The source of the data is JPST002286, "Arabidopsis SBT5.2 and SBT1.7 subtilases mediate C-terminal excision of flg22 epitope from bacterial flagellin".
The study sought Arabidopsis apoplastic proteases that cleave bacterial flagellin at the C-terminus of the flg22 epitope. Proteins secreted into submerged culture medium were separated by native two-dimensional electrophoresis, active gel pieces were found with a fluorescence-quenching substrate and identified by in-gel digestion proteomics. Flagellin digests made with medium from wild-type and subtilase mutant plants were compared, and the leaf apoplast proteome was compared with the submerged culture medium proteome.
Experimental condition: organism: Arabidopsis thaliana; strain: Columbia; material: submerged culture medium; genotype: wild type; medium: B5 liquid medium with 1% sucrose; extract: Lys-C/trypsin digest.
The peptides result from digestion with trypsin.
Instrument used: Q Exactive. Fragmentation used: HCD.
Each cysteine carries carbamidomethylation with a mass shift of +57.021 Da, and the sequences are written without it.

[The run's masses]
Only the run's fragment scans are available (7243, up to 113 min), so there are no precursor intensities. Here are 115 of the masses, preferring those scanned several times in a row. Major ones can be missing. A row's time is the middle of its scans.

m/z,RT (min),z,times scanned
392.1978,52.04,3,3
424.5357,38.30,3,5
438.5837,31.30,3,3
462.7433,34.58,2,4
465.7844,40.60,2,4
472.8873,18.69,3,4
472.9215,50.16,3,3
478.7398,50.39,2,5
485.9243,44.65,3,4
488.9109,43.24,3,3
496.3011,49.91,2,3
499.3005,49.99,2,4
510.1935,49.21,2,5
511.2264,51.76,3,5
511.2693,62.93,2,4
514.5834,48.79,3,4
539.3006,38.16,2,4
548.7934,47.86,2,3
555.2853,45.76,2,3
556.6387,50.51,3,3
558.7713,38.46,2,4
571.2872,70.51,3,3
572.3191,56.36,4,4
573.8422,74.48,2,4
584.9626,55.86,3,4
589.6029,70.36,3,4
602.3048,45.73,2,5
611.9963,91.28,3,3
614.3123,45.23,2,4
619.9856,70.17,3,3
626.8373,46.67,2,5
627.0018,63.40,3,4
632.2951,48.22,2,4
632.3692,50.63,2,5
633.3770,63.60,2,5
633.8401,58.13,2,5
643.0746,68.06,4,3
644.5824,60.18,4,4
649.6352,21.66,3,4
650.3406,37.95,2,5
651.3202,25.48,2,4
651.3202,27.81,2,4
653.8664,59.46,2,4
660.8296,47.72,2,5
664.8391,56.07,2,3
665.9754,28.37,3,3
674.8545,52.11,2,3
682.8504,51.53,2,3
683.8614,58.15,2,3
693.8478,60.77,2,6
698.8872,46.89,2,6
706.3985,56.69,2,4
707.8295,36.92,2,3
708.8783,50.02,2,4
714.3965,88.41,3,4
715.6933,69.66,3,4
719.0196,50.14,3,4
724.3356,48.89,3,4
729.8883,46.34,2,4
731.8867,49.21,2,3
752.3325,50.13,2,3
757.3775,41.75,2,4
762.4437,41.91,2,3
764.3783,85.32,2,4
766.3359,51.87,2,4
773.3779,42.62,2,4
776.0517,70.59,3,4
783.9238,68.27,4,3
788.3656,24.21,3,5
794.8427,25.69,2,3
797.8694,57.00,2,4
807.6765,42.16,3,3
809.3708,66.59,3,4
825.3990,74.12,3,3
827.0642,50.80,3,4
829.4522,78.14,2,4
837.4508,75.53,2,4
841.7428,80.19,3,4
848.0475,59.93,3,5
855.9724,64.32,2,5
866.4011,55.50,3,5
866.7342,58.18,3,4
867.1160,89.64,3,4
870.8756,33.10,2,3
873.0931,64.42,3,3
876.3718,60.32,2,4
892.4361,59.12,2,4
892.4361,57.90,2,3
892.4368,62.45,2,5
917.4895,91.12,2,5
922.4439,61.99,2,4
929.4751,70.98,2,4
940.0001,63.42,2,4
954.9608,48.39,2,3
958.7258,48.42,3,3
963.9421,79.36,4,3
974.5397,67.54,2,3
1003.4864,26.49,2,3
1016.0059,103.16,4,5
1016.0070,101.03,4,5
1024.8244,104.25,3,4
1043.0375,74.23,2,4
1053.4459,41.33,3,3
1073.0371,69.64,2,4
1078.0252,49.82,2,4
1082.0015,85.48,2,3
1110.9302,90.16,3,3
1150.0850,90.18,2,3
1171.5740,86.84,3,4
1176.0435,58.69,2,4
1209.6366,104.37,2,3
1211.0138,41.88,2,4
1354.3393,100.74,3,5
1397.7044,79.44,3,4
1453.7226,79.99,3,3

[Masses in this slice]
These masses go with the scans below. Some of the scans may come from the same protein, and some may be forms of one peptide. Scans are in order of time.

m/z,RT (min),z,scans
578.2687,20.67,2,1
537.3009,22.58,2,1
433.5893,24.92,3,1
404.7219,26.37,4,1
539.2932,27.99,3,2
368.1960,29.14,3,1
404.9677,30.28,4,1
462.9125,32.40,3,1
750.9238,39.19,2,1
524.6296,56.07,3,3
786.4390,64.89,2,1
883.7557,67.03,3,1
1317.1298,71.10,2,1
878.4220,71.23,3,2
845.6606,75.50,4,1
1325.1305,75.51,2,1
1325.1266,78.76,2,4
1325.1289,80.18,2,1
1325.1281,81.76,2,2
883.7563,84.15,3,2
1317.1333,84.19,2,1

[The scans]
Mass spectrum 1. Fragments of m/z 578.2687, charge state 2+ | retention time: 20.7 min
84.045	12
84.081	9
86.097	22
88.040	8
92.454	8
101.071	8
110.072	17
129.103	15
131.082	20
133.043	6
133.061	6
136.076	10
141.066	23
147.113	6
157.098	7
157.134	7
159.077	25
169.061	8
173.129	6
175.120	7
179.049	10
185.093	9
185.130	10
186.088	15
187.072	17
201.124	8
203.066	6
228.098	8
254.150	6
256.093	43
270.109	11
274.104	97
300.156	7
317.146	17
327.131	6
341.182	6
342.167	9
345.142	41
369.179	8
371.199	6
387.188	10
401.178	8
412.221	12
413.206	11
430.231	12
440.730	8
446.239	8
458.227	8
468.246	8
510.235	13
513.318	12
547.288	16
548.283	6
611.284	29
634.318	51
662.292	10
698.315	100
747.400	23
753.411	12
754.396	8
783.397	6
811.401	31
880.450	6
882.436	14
Suggested sequence: ASDALSTSM[Oxidation]TR
Probability: 99%
Other possibilities: none
Annotation:
  86.097 imm L/I
  88.040 imm D
  131.082 a2
  141.066 b2-H2O
  157.134 int AL-CO
  159.077 b2
  173.129 int LS-CO
  175.120 y1
  185.130 int AL
  187.072 int DA
  201.124 int LS
  203.066 int SD
  256.093 b3-H2O
  274.104 b3
  300.156 int DAL
  317.146 a4
  327.131 b4-H2O
  345.142 b4
  387.188 int SDAL
  430.231 a5
  446.239 y4-CH4SO
  458.227 b5
  510.235 y4
  547.288 y5-CH4SO
  611.284 y5
  634.318 y6-CH4SO
  698.315 y6
  747.400 y7-CH4SO
  811.401 y7
  882.436 y8

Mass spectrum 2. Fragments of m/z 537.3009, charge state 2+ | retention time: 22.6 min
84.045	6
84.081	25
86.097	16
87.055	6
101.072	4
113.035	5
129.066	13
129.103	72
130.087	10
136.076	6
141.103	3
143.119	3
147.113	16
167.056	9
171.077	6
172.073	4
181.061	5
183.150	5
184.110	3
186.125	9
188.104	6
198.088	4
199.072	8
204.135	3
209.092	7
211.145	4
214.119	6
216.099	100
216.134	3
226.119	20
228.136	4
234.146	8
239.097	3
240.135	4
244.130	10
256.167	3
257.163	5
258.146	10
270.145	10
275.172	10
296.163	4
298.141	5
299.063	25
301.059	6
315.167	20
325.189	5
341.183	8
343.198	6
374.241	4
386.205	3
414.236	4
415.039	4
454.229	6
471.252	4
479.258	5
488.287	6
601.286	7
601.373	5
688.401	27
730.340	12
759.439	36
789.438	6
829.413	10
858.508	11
Suggested sequence: TNVASLNVQK
Probability: 99%
Other possibilities: none
Annotation:
  84.045 imm Q-NH3
  84.081 imm K-NH3
  86.097 imm L/I
  87.055 imm N
  101.072 imm Q
  129.103 y1-H2O
  130.087 y1-NH3
  147.113 y1
  186.125 int NV-CO
  188.104 a2
  198.088 b2-H2O
  199.072 b2-NH3
  214.119 int NV
  216.099 b2
  228.136 int LN
  257.163 y2-H2O
  258.146 y2-NH3
  275.172 y2
  298.141 b3-NH3
  315.167 b3
  374.241 y3
  386.205 b4
  414.236 int SLNV
  488.287 y4
  601.373 y5
  688.401 y6
  759.439 y7
  858.508 y8

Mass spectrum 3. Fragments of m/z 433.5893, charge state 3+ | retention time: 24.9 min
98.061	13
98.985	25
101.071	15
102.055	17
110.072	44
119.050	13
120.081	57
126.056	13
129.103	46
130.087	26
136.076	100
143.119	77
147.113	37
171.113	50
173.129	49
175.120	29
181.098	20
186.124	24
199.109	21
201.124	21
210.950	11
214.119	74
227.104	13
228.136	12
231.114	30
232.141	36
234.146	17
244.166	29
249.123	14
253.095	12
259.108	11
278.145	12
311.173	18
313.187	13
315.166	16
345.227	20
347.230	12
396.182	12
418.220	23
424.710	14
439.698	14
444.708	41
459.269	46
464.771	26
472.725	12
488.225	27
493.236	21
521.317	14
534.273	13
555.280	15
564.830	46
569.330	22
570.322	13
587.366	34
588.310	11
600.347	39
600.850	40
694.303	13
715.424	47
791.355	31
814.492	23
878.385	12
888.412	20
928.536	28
Suggested sequence: VASLNVQKNLGR
Probability: 99%
Other possibilities: none
Annotation:
  101.071 imm Q
  143.119 a2
  171.113 b2
  175.120 y1
  232.141 y2
  315.166 int SLN
  345.227 y3
  459.269 y4
  464.771 y8++
  521.317 y9++
  564.830 y10++
  587.366 y5
  600.347 y11++
  600.850 y11++ iso1
  715.424 y6
  814.492 y7
  928.536 y8

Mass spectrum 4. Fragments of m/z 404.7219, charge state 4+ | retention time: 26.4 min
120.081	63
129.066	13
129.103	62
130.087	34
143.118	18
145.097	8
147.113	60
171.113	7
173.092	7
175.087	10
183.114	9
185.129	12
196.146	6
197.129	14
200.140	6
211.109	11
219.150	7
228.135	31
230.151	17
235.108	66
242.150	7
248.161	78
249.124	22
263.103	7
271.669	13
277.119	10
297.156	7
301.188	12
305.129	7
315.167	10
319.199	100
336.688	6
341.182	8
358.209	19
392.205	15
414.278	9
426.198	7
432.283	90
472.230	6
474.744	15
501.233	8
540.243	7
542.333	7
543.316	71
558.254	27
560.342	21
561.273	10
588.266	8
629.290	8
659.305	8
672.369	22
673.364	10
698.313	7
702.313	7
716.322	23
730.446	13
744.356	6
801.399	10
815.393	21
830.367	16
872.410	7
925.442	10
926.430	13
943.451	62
Suggested sequence: INSAKDDAAGLQIATK
Probability: 99%
Other possibilities: none
Annotation:
  129.066 int AG
  129.103 y1-H2O
  130.087 y1-NH3
  143.118 int GL-CO
  145.097 int AT-CO
  147.113 y1
  171.113 int GL
  173.092 int AT
  185.129 int IA
  200.140 a2
  211.109 b2-NH3
  228.135 b2
  230.151 y2-H2O
  242.150 int LQ
  248.161 y2
  271.669 y5-H2O++
  297.156 b3-H2O
  301.188 y3-H2O
  315.167 b3
  319.199 y3
  432.283 y4
  472.230 b10++
  542.333 y5-H2O
  543.316 y5-NH3
  560.342 y5
  730.446 y7
  744.356 b7
  815.393 b8
  925.442 b10-H2O
  926.430 b10-NH3
  943.451 b10

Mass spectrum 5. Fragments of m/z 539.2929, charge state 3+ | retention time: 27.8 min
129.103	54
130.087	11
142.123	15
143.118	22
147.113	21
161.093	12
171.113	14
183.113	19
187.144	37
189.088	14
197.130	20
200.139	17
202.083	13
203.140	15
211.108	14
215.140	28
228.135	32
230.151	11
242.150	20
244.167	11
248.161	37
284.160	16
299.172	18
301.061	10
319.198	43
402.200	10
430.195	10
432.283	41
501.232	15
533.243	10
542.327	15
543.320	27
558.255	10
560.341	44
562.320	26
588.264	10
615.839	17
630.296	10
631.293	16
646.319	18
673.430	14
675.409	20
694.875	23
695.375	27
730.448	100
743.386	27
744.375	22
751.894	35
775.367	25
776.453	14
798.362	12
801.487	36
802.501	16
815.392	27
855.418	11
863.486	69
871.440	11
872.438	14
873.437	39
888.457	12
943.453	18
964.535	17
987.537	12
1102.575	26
The same neutral mass as scan 4, at another charge. Shared peaks include scan 4's b8, b10, y1, y2, y3, y4, y5 and y7.
Suggested sequence: INSAKDDAAGLQIATK
Probability: 99%
Other possibilities: none
Annotation:
  129.103 y1-H2O
  130.087 y1-NH3
  143.118 int GL-CO
  147.113 y1
  171.113 int GL
  200.139 a2
  202.083 int NS
  211.108 b2-NH3
  228.135 b2
  230.151 y2-H2O
  242.150 int LQ
  248.161 y2
  299.172 int GLQ
  319.198 y3
  402.200 int SAKD
  430.195 int AKDD
  432.283 y4
  542.327 y5-H2O
  543.320 y5-NH3
  560.341 y5
  615.839 y12++
  673.430 y6
  694.875 y14++
  695.375 y14++ iso1
  730.448 y7
  743.386 y15-NH3++
  751.894 y15++
  798.362 b8-NH3
  801.487 y8
  815.392 b8
  943.453 b10
  1102.575 y11

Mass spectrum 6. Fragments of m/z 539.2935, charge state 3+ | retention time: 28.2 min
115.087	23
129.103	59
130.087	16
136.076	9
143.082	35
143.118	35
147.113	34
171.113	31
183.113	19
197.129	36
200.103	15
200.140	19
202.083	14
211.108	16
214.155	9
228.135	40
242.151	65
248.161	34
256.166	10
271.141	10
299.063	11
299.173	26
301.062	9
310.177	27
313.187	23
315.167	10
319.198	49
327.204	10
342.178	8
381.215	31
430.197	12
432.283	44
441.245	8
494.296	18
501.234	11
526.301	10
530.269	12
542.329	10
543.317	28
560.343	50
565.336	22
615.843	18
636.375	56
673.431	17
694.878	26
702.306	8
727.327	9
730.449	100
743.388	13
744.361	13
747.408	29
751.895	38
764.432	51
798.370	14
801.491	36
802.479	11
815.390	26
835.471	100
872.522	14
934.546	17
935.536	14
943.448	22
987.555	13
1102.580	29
Same neutral mass as scan 4, in a different charge state, but 2 min later. Recurring here: that scan's b8, b10, y1, y2, y3, y4, y5 and y7.
Suggested sequence: INSAKDDAAGLQIATK
Probability: 99%
Other possibilities: none
Annotation:
  115.087 int AA-CO
  129.103 y1-H2O
  130.087 y1-NH3
  143.082 int AA
  143.118 int GL-CO
  147.113 y1
  171.113 int GL
  200.103 int AAG
  200.140 a2
  202.083 int NS
  211.108 b2-NH3
  214.155 int LQ-CO
  228.135 b2
  242.151 int LQ
  248.161 y2
  299.173 int GLQ
  313.187 int QIA
  315.167 b3
  319.198 y3
  430.197 int AKDD
  432.283 y4
  542.329 y5-H2O
  543.317 y5-NH3
  560.343 y5
  615.843 y12++
  673.431 y6
  694.878 y14++
  727.327 b7-NH3
  730.449 y7
  743.388 y15-NH3++
  744.361 b7
  751.895 y15++
  798.370 b8-NH3
  801.491 y8
  815.390 b8
  872.522 y9
  943.448 b10
  987.555 y10
  1102.580 y11

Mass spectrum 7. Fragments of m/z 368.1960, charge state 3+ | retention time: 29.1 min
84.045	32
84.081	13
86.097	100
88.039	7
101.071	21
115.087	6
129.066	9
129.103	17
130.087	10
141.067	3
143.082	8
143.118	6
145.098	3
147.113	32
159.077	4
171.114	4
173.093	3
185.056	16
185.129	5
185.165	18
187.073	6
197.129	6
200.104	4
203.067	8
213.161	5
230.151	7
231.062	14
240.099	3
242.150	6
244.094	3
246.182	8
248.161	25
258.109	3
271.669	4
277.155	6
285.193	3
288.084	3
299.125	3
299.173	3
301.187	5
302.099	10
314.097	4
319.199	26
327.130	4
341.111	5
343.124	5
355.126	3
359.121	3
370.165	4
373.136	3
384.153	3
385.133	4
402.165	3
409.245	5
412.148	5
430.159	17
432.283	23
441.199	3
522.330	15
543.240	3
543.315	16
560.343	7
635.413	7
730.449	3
Against scan 5, this peptide measures about 513.29 Da lighter. Recurring here: that scan's y1, y2, y3, y4, y5 and y7. Shifted by that mass: that scan's b8 to 302.099 (b3 here), b10 to 430.159 (b5 here).
Suggested sequence: DDAAGLQIATK
Probability: 99%
Other possibilities: none
Annotation:
  84.045 imm Q-NH3
  84.081 imm K-NH3
  86.097 imm L/I
  88.039 a1
  101.071 imm Q
  115.087 int AA-CO
  129.066 int AG
  129.103 y1-H2O
  130.087 y1-NH3
  143.082 int AA
  143.118 int GL-CO
  145.098 int AT-CO
  147.113 y1
  159.077 int DA-CO
  171.114 int GL
  173.093 int AT
  185.129 int IA
  187.073 int DA
  200.104 int AAG
  203.067 a2
  230.151 y2-H2O
  231.062 b2
  242.150 int LQ
  248.161 y2
  258.109 int DAA
  271.669 y5-H2O++
  299.173 int GLQ
  301.187 y3-H2O
  302.099 b3
  319.199 y3
  355.126 b4-H2O
  373.136 b4
  402.165 a5
  412.148 b5-H2O
  430.159 b5
  432.283 y4
  543.240 b6
  543.315 y5-NH3
  560.343 y5
  730.449 y7

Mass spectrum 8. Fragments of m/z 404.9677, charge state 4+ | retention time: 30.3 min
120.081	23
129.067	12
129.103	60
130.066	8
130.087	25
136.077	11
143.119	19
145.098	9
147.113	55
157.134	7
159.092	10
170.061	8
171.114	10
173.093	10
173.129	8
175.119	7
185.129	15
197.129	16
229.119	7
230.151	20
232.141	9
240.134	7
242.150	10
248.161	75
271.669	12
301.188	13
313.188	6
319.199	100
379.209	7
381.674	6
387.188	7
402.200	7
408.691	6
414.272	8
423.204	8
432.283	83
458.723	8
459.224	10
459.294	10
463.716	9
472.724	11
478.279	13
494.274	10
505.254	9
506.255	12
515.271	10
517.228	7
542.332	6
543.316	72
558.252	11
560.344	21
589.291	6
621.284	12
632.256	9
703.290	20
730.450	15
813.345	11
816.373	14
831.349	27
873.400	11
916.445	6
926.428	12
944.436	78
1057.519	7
Relative to scan 6, this peptide measures about 0.98 Da heavier. Shared peaks include scan 6's y1, y2, y3, y4, y5 and y7. Moved by the same mass: that scan's b2 to 229.119, b8 to 816.373, b10 to 944.436.
Suggested sequence: IN[Deamidated]SAKDDAAGLQIATK
Probability: 98%
Other possibilities: none
Annotation:
  129.067 int AG
  129.103 y1-H2O
  130.087 y1-NH3
  143.119 int GL-CO
  145.098 int AT-CO
  147.113 y1
  157.134 int IA-CO
  171.114 int GL
  173.093 int AT
  185.129 int IA
  229.119 b2
  230.151 y2-H2O
  242.150 int LQ
  248.161 y2
  271.669 y5-H2O++
  301.188 y3-H2O
  313.188 int QIA
  319.199 y3
  387.188 b4
  402.200 int N[Deamidated]SAK
  408.691 b8++
  414.272 y4-H2O
  432.283 y4
  463.716 b10-H2O++
  472.724 b10++
  494.274 y10++
  542.332 y5-H2O
  543.316 y5-NH3
  560.344 y5
  730.450 y7
  816.373 b8
  916.445 a10
  926.428 b10-H2O
  944.436 b10
  1057.519 b11

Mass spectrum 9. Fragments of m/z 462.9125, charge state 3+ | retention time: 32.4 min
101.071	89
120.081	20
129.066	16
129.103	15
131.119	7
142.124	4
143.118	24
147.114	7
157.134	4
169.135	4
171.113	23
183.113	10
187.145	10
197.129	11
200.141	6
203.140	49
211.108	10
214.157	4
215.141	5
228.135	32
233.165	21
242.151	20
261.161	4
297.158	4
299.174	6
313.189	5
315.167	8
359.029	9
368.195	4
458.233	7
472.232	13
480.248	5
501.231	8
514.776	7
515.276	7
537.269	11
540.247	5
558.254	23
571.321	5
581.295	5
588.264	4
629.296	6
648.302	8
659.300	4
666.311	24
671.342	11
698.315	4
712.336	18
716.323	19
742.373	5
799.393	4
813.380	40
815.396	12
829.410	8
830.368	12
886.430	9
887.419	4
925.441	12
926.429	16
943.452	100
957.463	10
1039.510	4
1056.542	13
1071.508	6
Against scan 5, this peptide measures about 229.14 Da lighter. Recurring here: scan 5's b2, b8 and b10. Moved by the same mass: scan 5's y4 to 203.140 (y2 here).
Suggested sequence: INSAKDDAAGLQIA
Probability: 99%
Other possibilities: none
Annotation:
  101.071 imm Q
  200.141 a2
  203.140 y2
  211.108 b2-NH3
  228.135 b2
  242.151 int AGL
  297.158 b3-H2O
  299.174 int GLQ
  313.189 y3-H2O
  315.167 b3
  368.195 b4-H2O
  472.232 b10++
  815.396 b8
  886.430 b9
  925.441 b10-H2O
  926.429 b10-NH3
  943.452 b10
  1039.510 b11-NH3
  1056.542 b11

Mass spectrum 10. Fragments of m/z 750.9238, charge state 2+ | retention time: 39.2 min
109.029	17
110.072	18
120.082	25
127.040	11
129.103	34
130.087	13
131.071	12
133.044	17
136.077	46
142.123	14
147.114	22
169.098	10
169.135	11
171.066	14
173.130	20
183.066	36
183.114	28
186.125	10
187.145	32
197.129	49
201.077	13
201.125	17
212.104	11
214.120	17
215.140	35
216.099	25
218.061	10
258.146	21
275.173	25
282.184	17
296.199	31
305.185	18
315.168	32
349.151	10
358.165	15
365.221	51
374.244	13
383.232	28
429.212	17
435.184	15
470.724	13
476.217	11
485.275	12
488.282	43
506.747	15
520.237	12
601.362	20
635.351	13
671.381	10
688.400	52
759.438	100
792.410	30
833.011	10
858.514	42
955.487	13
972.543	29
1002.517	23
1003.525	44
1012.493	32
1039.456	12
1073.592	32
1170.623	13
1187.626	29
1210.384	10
Relative to scan 2, this peptide measures about 427.25 Da heavier. The peaks in common include scan 2's y1, y2, y3, y4, y5, y6, y7 and y8.
Suggested sequence: LTVNTNVASLNVQK
Probability: 99%
Other possibilities: none
Annotation:
  129.103 y1-H2O
  130.087 y1-NH3
  147.114 y1
  173.130 int TV-CO
  183.114 int TV-H2O
  186.125 int VN-CO
  187.145 a2
  197.129 b2-H2O
  201.125 int TV
  214.120 int VN
  215.140 b2
  216.099 int NT
  258.146 y2-NH3
  275.173 y2
  296.199 b3-H2O
  315.168 int TVN
  374.244 y3
  429.212 int VNTN
  488.282 y4
  601.362 y5
  635.351 y12-NH3++
  671.381 y6-NH3
  688.400 y6
  759.438 y7
  858.514 y8
  972.543 y9
  1073.592 y10
  1170.623 y11-NH3
  1187.626 y11

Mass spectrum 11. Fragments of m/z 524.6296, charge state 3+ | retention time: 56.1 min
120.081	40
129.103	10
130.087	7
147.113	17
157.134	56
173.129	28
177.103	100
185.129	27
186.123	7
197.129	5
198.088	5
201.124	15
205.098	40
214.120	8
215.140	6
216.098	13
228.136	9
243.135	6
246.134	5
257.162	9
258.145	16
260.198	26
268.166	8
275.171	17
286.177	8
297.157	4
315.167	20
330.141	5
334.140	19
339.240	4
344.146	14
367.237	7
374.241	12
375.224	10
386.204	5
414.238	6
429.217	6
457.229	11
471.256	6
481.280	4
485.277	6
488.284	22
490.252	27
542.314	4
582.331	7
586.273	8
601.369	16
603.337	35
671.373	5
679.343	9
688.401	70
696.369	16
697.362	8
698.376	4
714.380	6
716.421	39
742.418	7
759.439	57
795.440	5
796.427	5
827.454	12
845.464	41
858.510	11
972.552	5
Compared with scan 10, the neutral mass is about 71.03 Da heavier. The peaks in common include that scan's y2, y3, y4, y5, y6, y7, y8 and y9. Moved by the same mass: scan 10's b2 to 286.177 (b3 here).
Suggested sequence: ALTVNTNVASLNVQK
Probability: 99%
Other possibilities: none
Annotation:
  129.103 y1-H2O
  130.087 y1-NH3
  147.113 y1
  157.134 a2
  173.129 int TV-CO
  185.129 b2
  186.123 int VN-CO
  197.129 int LT-H2O
  198.088 int NT-H2O
  201.124 int TV
  214.120 int VN
  215.140 int LT
  216.098 int NT
  228.136 int LN
  257.162 y2-H2O
  258.145 y2-NH3
  268.166 b3-H2O
  275.171 y2
  286.177 b3
  297.157 int TVN-H2O
  315.167 int TVN
  330.141 int NTN
  367.237 b4-H2O
  374.241 y3
  386.204 int TNVA
  414.238 int SLNV
  471.256 y4-NH3
  481.280 b5-H2O
  488.284 y4
  582.331 b6-H2O
  601.369 y5
  671.373 y6-NH3
  688.401 y6
  696.369 b7-H2O
  714.380 b7
  742.418 y7-NH3
  759.439 y7
  795.440 b8-H2O
  796.427 b8-NH3
  858.510 y8
  972.552 y9

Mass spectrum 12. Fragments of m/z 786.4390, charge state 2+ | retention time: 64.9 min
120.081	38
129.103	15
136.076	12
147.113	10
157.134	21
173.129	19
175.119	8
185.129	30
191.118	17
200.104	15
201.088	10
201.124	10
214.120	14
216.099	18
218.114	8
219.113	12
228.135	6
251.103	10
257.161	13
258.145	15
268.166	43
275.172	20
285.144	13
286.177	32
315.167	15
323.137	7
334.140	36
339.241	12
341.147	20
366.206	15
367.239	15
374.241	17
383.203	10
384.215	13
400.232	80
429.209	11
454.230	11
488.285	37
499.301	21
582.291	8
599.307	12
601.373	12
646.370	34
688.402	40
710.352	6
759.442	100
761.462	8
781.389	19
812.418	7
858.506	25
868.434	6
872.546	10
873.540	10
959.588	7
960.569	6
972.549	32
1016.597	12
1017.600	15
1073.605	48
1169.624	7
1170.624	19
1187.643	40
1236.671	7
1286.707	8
Same neutral mass as scan 11, in a different charge state, but 9 min later. Shared peaks include scan 11's y2, y3, y4, y5, y6, y7, y8 and y9.
Suggested sequence: ALTVNTNVASLNVQK
Probability: 99%
Other possibilities: none
Annotation:
  129.103 y1-H2O
  147.113 y1
  157.134 a2
  173.129 int TV-CO
  185.129 b2
  201.124 int TV
  214.120 int VN
  216.099 int NT
  228.135 int LN
  257.161 y2-H2O
  258.145 y2-NH3
  268.166 b3-H2O
  275.172 y2
  286.177 b3
  315.167 int TVN
  367.239 b4-H2O
  374.241 y3
  429.209 int VNTN
  488.285 y4
  601.373 y5
  688.402 y6
  759.442 y7
  858.506 y8
  972.549 y9
  1073.605 y10
  1169.624 y11-H2O
  1170.624 y11-NH3
  1187.643 y11
  1286.707 y12
Apparently also in the isolation window: FADYGGSLLFVPAGR/2 at m/z 785.41, with y1 175.119, b2 219.113, b3 334.140, y4 400.232, y5 499.301, y6 646.370, y10 1016.597, y12 1236.671

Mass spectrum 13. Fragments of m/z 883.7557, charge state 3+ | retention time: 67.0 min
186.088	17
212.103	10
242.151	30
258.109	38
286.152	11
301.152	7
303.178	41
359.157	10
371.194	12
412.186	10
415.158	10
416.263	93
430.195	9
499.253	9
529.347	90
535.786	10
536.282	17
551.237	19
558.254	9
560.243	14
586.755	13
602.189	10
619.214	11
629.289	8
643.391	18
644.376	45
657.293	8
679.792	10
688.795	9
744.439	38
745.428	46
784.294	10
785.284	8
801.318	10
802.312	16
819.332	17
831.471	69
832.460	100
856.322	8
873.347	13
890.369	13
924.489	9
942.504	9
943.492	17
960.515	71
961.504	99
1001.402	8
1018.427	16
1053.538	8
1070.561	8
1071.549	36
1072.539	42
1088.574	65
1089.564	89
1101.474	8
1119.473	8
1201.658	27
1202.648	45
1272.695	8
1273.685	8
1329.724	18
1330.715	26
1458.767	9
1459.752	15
Suggested sequence: NANDGM[Oxidation]SLAQTAEGALQESTNILQR with an M+1 precursor
Probability: 85%
Other possibilities: none
Annotation:
  186.088 b2
  242.151 int LQ
  258.109 int QE
  286.152 y2-NH3
  301.152 int AQT
  303.178 y2
  359.157 int TAEG
  371.194 int LQE
  415.158 b4
  416.263 y3
  430.195 int QTAE
  529.347 y4
  535.786 y9-H2O++
  536.282 y9-NH3++
  602.189 b6-NH3
  619.214 b6
  643.391 y5
  744.439 y6
  801.318 b8-H2O
  802.312 b8-NH3
  819.332 b8
  831.471 y7
  873.347 b9-NH3
  890.369 b9
  942.504 y8-H2O
  943.492 y8-NH3
  960.515 y8
  1001.402 b10-NH3
  1018.427 b10
  1070.561 y9-H2O
  1071.549 y9-NH3
  1088.574 y9
  1101.474 b11-H2O
  1119.473 b11
  1201.658 y10
  1272.695 y11
  1329.724 y12
  1458.767 y13

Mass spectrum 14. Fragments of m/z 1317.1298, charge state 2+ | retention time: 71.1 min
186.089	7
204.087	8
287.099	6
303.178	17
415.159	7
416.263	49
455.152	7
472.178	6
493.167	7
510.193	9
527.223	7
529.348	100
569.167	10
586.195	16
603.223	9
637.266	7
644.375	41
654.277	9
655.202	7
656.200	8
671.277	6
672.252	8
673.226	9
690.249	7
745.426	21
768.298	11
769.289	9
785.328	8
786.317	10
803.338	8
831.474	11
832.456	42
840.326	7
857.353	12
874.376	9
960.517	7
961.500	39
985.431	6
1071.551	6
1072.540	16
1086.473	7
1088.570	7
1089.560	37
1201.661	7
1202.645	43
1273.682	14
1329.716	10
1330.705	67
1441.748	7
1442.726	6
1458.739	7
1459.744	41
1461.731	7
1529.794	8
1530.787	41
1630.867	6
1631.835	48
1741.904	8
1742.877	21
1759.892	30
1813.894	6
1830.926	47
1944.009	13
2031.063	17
Suggested sequence: NANDGMSLAQTAEGALQESTN[Deamidated]ILQR
Probability: 99%
Other possibilities: none
Annotation:
  186.089 b2
  287.099 int NDG
  303.178 y2
  415.159 b4
  416.263 y3
  455.152 b5-NH3
  472.178 b5
  529.348 y4
  586.195 b6-NH3
  603.223 b6
  644.375 y5
  673.226 b7-NH3
  690.249 b7
  745.426 y6
  785.328 b8-H2O
  786.317 b8-NH3
  803.338 b8
  832.456 y7
  857.353 b9-NH3
  874.376 b9
  961.500 y8
  1071.551 y9-H2O
  1072.540 y9-NH3
  1089.560 y9
  1202.645 y10
  1273.682 y11
  1330.705 y12
  1441.748 y13-H2O
  1442.726 y13-NH3
  1459.744 y13
  1530.787 y14
  1631.835 y15
  1742.877 y16-NH3
  1759.892 y16
  1813.894 y17-NH3
  1830.926 y17
  1944.009 y18
  2031.063 y19

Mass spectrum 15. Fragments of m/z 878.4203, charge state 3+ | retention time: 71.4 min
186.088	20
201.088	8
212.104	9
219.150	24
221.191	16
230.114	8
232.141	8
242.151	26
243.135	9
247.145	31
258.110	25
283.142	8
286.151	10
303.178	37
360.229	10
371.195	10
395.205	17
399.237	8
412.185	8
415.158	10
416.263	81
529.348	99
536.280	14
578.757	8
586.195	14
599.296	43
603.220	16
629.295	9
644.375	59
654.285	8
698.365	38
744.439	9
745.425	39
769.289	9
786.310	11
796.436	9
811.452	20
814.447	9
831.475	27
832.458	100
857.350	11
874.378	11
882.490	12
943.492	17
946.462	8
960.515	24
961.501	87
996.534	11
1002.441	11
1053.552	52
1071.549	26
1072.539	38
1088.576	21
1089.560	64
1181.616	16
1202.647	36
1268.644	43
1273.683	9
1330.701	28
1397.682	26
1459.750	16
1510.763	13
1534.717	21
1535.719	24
Same neutral mass as scan 14, at another charge and at about the same time. Recurring here: scan 14's y6, y7, y8, y9, y10, y11, y12 and y13.
Suggested sequence: NANDGMSLAQTAEGALQESTN[Deamidated]ILQR
Probability: 99%
Other possibilities: none
Annotation:
  186.088 b2
  201.088 int AE
  212.104 int QT-H2O
  230.114 int QT
  242.151 int LQ
  258.110 int QE
  286.151 y2-NH3
  303.178 y2
  371.195 int LQE
  399.237 y3-NH3
  415.158 b4
  416.263 y3
  529.348 y4
  536.280 y9-H2O++
  586.195 b6-NH3
  603.220 b6
  644.375 y5
  745.425 y6
  786.310 b8-NH3
  814.447 y7-H2O
  832.458 y7
  857.350 b9-NH3
  874.378 b9
  943.492 y8-H2O
  961.501 y8
  1002.441 b10
  1071.549 y9-H2O
  1072.539 y9-NH3
  1089.560 y9
  1202.647 y10
  1273.683 y11
  1330.701 y12
  1459.750 y13

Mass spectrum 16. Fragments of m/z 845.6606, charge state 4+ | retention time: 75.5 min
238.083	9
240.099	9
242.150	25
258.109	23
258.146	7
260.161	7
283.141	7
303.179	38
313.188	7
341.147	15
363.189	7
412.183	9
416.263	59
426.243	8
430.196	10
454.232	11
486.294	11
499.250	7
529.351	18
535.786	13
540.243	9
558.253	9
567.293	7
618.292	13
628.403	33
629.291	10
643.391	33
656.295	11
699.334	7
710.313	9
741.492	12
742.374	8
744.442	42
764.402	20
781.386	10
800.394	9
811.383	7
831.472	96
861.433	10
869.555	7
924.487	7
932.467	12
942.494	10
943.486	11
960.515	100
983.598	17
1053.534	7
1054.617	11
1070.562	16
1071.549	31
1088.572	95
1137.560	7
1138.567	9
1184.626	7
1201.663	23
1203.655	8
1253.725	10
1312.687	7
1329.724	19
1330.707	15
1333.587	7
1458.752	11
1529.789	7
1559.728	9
Suggested sequence: GQTM[Oxidation]AIKNANDGMSLAQTAEGALQESTNILQR with an M+2 precursor
Probability: 25%
Other possibilities: GQTMAIKNAN[Deamidated]DGM[Oxidation]SLAQTAEGALQESTNILQR with an M+1 precursor 25%; GQTMAIKN[Deamidated]ANDGM[Oxidation]SLAQTAEGALQESTNILQR with an M+1 precursor 25%; GQTMAIKNANDGM[Oxidation]SLAQ[Deamidated]TAEGALQESTNILQR with an M+1 precursor 5%
Annotation under the best match:
  240.099 int QE-H2O
  242.150 int LQ
  258.109 int QE
  303.179 y2
  313.188 int LAQ
  416.263 y3
  430.196 int QTAE
  529.351 y4
  535.786 y9-H2O++
  618.292 b6
  643.391 y5
  744.442 y6
  831.472 y7
  942.494 y8-H2O
  943.486 y8-NH3
  960.515 y8
  1070.562 y9-H2O
  1071.549 y9-NH3
  1088.572 y9
  1184.626 y10-NH3
  1201.663 y10
  1312.687 y12-NH3
  1329.724 y12
  1458.752 y13
  1529.789 y14

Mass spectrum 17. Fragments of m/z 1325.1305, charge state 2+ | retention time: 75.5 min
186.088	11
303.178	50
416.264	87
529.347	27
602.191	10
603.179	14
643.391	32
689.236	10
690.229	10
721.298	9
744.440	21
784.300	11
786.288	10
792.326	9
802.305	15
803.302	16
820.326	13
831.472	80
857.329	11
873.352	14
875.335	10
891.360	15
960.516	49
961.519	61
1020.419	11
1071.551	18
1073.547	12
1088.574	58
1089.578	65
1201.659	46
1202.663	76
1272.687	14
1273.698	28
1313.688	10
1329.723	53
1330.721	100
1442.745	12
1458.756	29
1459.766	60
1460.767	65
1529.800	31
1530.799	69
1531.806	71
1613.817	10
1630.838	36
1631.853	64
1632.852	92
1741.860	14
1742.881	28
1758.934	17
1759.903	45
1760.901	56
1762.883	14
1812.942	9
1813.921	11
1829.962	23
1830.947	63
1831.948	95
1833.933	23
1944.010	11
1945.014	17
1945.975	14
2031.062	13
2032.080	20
Compared with scan 14, this peptide measures about 16.00 Da heavier. The peaks in common include that scan's b2, y2, y3 and y4.
Suggested sequence: NAN[Deamidated]DGM[Oxidation]SLAQTAEGALQESTNILQR
Probability: 65%
Other possibilities: N[Deamidated]ANDGM[Oxidation]SLAQTAEGALQESTNILQR 30%
The doubt is over which residue is modified.
Annotation under the best match:
  186.088 b2
  303.178 y2
  416.264 y3
  529.347 y4
  602.191 b6-H2O
  603.179 b6-NH3
  643.391 y5
  744.440 y6
  802.305 b8-H2O
  831.472 y7
  873.352 b9-H2O
  891.360 b9
  960.516 y8
  1071.551 y9-NH3
  1088.574 y9
  1089.578 y9 iso1
  1201.659 y10
  1272.687 y11
  1329.723 y12
  1458.756 y13
  1529.800 y14
  1613.817 y15-NH3
  1630.838 y15
  1631.853 y15 iso1
  1632.852 y15 iso2

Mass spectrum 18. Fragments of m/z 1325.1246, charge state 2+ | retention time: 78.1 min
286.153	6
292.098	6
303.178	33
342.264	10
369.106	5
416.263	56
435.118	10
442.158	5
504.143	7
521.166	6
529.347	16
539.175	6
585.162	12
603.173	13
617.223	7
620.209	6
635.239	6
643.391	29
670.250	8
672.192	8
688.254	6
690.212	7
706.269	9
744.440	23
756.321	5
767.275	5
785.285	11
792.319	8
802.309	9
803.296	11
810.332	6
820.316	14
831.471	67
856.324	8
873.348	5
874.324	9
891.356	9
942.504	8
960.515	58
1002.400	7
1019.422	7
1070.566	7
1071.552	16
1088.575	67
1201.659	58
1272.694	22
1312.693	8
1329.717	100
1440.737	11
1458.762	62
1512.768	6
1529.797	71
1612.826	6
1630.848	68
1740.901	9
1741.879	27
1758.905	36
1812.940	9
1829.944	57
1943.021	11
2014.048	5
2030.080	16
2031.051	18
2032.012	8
Compared with scan 14, the neutral mass is about 15.99 Da heavier. Shared peaks include scan 14's y2, y3 and y4.
Suggested sequence: NAN[Deamidated]DGM[Oxidation]SLAQTAEGALQESTNILQR
Probability: 60%
Other possibilities: N[Deamidated]ANDGM[Oxidation]SLAQTAEGALQESTNILQR 35%
The doubt is over which residue is modified.
Annotation under the best match:
  286.153 y2-NH3
  292.098 int GM[Oxidation]S
  303.178 y2
  416.263 y3
  435.118 int N[Deamidated]DGM[Oxidation]
  529.347 y4
  603.173 b6-NH3
  643.391 y5
  690.212 b7-NH3
  744.440 y6
  756.321 b8-CH4SO
  792.319 a8
  802.309 b8-H2O
  803.296 b8-NH3
  820.316 b8
  831.471 y7
  873.348 b9-H2O
  874.324 b9-NH3
  891.356 b9
  942.504 y8-H2O
  960.515 y8
  1019.422 b10
  1070.566 y9-H2O
  1071.552 y9-NH3
  1088.575 y9
  1201.659 y10
  1272.694 y11
  1312.693 y12-NH3
  1329.717 y12
  1458.762 y13
  1512.768 y14-NH3
  1529.797 y14
  1612.826 y15-H2O
  1630.848 y15
  1740.901 y16-H2O
  1741.879 y16-NH3
  1758.905 y16
  1829.944 y17
  1943.021 y18

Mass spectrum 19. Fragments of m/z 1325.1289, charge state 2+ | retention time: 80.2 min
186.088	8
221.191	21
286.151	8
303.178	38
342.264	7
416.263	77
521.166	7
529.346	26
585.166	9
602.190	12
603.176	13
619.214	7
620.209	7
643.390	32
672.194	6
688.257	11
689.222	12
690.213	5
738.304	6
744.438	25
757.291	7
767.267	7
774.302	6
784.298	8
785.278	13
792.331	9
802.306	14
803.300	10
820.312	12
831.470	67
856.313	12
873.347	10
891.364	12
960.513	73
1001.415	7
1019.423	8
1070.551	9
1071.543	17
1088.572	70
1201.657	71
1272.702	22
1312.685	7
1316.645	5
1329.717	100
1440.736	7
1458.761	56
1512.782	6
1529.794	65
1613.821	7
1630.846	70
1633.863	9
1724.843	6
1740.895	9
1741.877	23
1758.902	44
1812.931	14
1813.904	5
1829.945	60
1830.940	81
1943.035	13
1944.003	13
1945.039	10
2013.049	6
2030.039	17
Compared with scan 14, this peptide measures about 16.00 Da heavier. Recurring here: scan 14's b2, y2, y3 and y4.
Suggested sequence: NAN[Deamidated]DGM[Oxidation]SLAQTAEGALQESTNILQR
Probability: 65%
Other possibilities: N[Deamidated]ANDGM[Oxidation]SLAQTAEGALQESTNILQR 30%
The doubt is over which residue is modified.
Annotation under the best match:
  186.088 b2
  286.151 y2-NH3
  303.178 y2
  416.263 y3
  529.346 y4
  602.190 b6-H2O
  603.176 b6-NH3
  643.390 y5
  689.222 b7-H2O
  744.438 y6
  802.306 b8-H2O
  820.312 b8
  831.470 y7
  873.347 b9-H2O
  960.513 y8
  1070.551 y9-H2O
  1071.543 y9-NH3
  1088.572 y9
  1201.657 y10
  1272.702 y11
  1312.685 y12-NH3
  1329.717 y12
  1440.736 y13-H2O
  1458.761 y13
  1512.782 y14-NH3
  1529.794 y14
  1613.821 y15-NH3
  1630.846 y15
  1740.895 y16-H2O
  1741.877 y16-NH3
  1758.902 y16
  1829.945 y17
  1830.940 y17 iso1
  1943.035 y18
  2030.039 y19

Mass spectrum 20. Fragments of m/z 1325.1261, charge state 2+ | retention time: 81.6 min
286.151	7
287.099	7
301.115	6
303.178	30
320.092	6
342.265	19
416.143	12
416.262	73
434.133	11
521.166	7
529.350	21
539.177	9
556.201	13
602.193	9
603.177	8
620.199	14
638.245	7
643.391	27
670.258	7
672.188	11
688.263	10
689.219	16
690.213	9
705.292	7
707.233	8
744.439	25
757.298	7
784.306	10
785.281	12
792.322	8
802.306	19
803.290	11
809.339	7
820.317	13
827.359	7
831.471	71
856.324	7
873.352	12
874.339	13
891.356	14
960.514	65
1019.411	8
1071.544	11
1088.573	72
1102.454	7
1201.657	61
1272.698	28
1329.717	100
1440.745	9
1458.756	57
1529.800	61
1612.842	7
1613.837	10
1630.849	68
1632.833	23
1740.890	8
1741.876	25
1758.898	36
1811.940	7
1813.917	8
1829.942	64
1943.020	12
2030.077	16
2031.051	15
Compared with scan 14, this peptide measures about 15.99 Da heavier. Recurring here: that scan's y2, y3 and y4.
Suggested sequence: N[Deamidated]ANDGM[Oxidation]SLAQTAEGALQESTNILQR
Probability: 65%
Other possibilities: NAN[Deamidated]DGM[Oxidation]SLAQTAEGALQESTNILQR 30%
The doubt is over which residue is modified.
Annotation under the best match:
  286.151 y2-NH3
  287.099 int NDG
  301.115 b3
  303.178 y2
  320.092 int DGM[Oxidation]
  416.143 b4
  416.262 y3
  434.133 int NDGM[Oxidation]
  529.350 y4
  556.201 b6-CH4SO
  602.193 b6-H2O
  603.177 b6-NH3
  620.199 b6
  643.391 y5
  689.219 b7-H2O
  690.213 b7-NH3
  707.233 b7
  744.439 y6
  792.322 a8
  802.306 b8-H2O
  803.290 b8-NH3
  820.317 b8
  827.359 b9-CH4SO
  831.471 y7
  873.352 b9-H2O
  891.356 b9
  960.514 y8
  1019.411 b10
  1071.544 y9-NH3
  1088.573 y9
  1102.454 b11-H2O
  1201.657 y10
  1272.698 y11
  1329.717 y12
  1440.745 y13-H2O
  1458.756 y13
  1529.800 y14
  1612.842 y15-H2O
  1613.837 y15-H2O iso1
  1630.849 y15
  1740.890 y16-H2O
  1741.876 y16-NH3
  1758.898 y16
  1811.940 y17-H2O
  1829.942 y17
  1943.020 y18

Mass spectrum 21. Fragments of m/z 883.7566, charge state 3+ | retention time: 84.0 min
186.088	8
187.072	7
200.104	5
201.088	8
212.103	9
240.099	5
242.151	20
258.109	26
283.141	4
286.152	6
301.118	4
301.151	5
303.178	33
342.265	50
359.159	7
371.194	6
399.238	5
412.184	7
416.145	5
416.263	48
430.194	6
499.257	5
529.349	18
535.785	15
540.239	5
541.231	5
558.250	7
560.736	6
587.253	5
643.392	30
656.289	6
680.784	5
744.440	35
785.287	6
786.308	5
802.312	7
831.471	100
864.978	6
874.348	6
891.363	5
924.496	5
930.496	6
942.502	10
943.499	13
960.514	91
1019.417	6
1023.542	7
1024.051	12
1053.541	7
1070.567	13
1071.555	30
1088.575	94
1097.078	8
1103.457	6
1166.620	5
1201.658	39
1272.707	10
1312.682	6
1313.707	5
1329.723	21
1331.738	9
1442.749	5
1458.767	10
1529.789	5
Against scan 14, the neutral mass is about 16.00 Da heavier. Recurring here: scan 14's y2, y3 and y4.
Suggested sequence: N[Deamidated]ANDGM[Oxidation]SLAQTAEGALQESTNILQR
Probability: 50%
Other possibilities: NAN[Deamidated]DGM[Oxidation]SLAQTAEGALQESTNILQR 45%
The doubt is over which residue is modified.
Annotation under the best match:
  186.088 int AN
  187.072 b2
  200.104 int AQ
  201.088 int AE
  240.099 int QE-H2O
  242.151 int LQ
  258.109 int QE
  283.141 int AQT-H2O
  286.152 y2-NH3
  301.118 b3
  301.151 int AQT
  303.178 y2
  359.159 int TAEG
  371.194 int LQE
  399.238 y3-NH3
  416.145 b4
  416.263 y3
  430.194 int QTAE
  529.349 y4
  535.785 y9-H2O++
  643.392 y5
  744.440 y6
  802.312 b8-H2O
  831.471 y7
  891.363 b9
  942.502 y8-H2O
  943.499 y8-NH3
  960.514 y8
  1019.417 b10
  1070.567 y9-H2O
  1071.555 y9-NH3
  1088.575 y9
  1201.658 y10
  1272.707 y11
  1312.682 y12-NH3
  1329.723 y12
  1458.767 y13
  1529.789 y14

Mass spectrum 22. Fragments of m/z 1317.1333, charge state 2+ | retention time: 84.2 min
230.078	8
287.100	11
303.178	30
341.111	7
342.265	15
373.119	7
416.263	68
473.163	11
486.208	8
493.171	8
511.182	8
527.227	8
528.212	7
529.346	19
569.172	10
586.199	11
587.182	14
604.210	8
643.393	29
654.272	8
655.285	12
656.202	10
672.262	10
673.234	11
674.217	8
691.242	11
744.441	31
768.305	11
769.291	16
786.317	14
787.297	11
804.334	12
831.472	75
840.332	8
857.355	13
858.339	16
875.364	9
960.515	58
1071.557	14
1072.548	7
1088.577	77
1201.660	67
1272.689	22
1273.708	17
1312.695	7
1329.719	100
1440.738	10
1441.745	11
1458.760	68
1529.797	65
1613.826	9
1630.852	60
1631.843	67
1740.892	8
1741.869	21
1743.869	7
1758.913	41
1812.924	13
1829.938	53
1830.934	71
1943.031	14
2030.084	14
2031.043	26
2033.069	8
The same precursor as scan 14, but 13 min later. A modification may sit on another residue here, which would move the fragments between the two sites. Shared peaks include scan 14's y2, y3 and y4.
Suggested sequence: N[Deamidated]ANDGMSLAQTAEGALQESTNILQR
Probability: 50%
Other possibilities: NAN[Deamidated]DGMSLAQTAEGALQESTNILQR 45%
The doubt is over which residue is modified.
Annotation under the best match:
  230.078 int ND
  287.100 int NDG
  303.178 y2
  416.263 y3
  473.163 b5
  529.346 y4
  586.199 b6-H2O
  587.182 b6-NH3
  604.210 b6
  643.393 y5
  673.234 b7-H2O
  674.217 b7-NH3
  691.242 b7
  744.441 y6
  786.317 b8-H2O
  787.297 b8-NH3
  804.334 b8
  831.472 y7
  857.355 b9-H2O
  858.339 b9-NH3
  875.364 b9
  960.515 y8
  1071.557 y9-NH3
  1072.548 y20-NH3++
  1088.577 y9
  1201.660 y10
  1272.689 y11
  1312.695 y12-NH3
  1329.719 y12
  1440.738 y13-H2O
  1441.745 y13-NH3
  1458.760 y13
  1529.797 y14
  1613.826 y15-NH3
  1630.852 y15
  1631.843 y15 iso1
  1740.892 y16-H2O
  1741.869 y16-NH3
  1758.913 y16
  1812.924 y17-NH3
  1829.938 y17
  1830.934 y17 iso1
  1943.031 y18
  2030.084 y19

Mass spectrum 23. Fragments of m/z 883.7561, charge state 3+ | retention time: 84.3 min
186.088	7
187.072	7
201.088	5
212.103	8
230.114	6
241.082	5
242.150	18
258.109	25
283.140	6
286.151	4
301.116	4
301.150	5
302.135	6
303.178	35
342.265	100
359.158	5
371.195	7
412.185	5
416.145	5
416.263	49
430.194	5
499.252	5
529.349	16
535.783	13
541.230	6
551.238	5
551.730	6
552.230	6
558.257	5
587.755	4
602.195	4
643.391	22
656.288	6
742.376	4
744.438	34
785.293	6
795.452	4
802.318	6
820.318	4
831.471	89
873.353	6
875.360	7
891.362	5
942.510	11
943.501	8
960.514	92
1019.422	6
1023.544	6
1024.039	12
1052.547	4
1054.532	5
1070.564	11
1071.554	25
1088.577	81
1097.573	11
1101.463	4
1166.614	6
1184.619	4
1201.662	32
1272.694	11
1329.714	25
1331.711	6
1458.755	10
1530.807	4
Relative to scan 14, the neutral mass is about 16.00 Da heavier. Shared peaks include scan 14's y2, y3 and y4.
Suggested sequence: N[Deamidated]ANDGM[Oxidation]SLAQTAEGALQESTNILQR
Probability: 75%
Other possibilities: NAN[Deamidated]DGM[Oxidation]SLAQTAEGALQESTNILQR 20%
The doubt is over which residue is modified.
Annotation under the best match:
  186.088 int AN
  187.072 b2
  201.088 int AE
  212.103 int QT-H2O
  230.114 int QT
  242.150 int LQ
  258.109 int QE
  283.140 int AQT-H2O
  286.151 y2-NH3
  301.116 b3
  301.150 int AQT
  302.135 int TAE
  303.178 y2
  359.158 int TAEG
  371.195 int LQE
  416.145 b4
  416.263 y3
  430.194 int QTAE
  529.349 y4
  535.783 y9-H2O++
  602.195 b6-H2O
  643.391 y5
  744.438 y6
  820.318 b8
  831.471 y7
  873.353 b9-H2O
  891.362 b9
  942.510 y8-H2O
  960.514 y8
  1019.422 b10
  1070.564 y9-H2O
  1071.554 y9-NH3
  1088.577 y9
  1184.619 y10-NH3
  1201.662 y10
  1272.694 y11
  1329.714 y12
  1458.755 y13

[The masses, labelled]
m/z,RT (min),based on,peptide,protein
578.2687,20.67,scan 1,ASDALSTSM[Oxidation]TR,fliC
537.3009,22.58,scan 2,TNVASLNVQK,fliC
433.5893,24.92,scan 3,VASLNVQKNLGR,fliC
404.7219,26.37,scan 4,INSAKDDAAGLQIATK,fliC
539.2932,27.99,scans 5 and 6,INSAKDDAAGLQIATK,fliC
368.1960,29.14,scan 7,DDAAGLQIATK,fliC
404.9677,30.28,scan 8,IN[Deamidated]SAKDDAAGLQIATK,fliC
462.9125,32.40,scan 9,INSAKDDAAGLQIA,fliC
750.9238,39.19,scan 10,LTVNTNVASLNVQK,fliC
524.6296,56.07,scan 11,ALTVNTNVASLNVQK,fliC
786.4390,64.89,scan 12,ALTVNTNVASLNVQK,fliC
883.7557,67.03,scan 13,NANDGM[Oxidation]SLAQTAEGALQESTNILQR with an M+1 precursor,fliC
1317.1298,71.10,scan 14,NANDGMSLAQTAEGALQESTN[Deamidated]ILQR,fliC
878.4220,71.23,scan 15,NANDGMSLAQTAEGALQESTN[Deamidated]ILQR,fliC
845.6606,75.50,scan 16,GQTM[Oxidation]AIKNANDGMSLAQTAEGALQESTNILQR with an M+2 precursor (only a guess),"fliC, if the peptide is right"
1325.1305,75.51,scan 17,NAN[Deamidated]DGM[Oxidation]SLAQTAEGALQESTNILQR (site uncertain),fliC
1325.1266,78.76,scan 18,NAN[Deamidated]DGM[Oxidation]SLAQTAEGALQESTNILQR (site uncertain),fliC
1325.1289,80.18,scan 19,NAN[Deamidated]DGM[Oxidation]SLAQTAEGALQESTNILQR (site uncertain),fliC
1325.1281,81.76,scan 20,N[Deamidated]ANDGM[Oxidation]SLAQTAEGALQESTNILQR (site uncertain),fliC
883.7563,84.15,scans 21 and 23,N[Deamidated]ANDGM[Oxidation]SLAQTAEGALQESTNILQR (site uncertain),fliC
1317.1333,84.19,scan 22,N[Deamidated]ANDGMSLAQTAEGALQESTNILQR (site uncertain),fliC

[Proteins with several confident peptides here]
- Scans 1, 2, 3, 4, 5, 6, 7, 8, 9, 10, 11, 12, 13, 14, 15, 17, 18, 19, 20, 21, 22 and 23: 9 peptides of Flagellin (fliC, Q884Y7, Pseudomonas syringae). These scans cover residues 2-31, 38-53 and 67-91 of its 282 residues. Scan 16 may belong here too.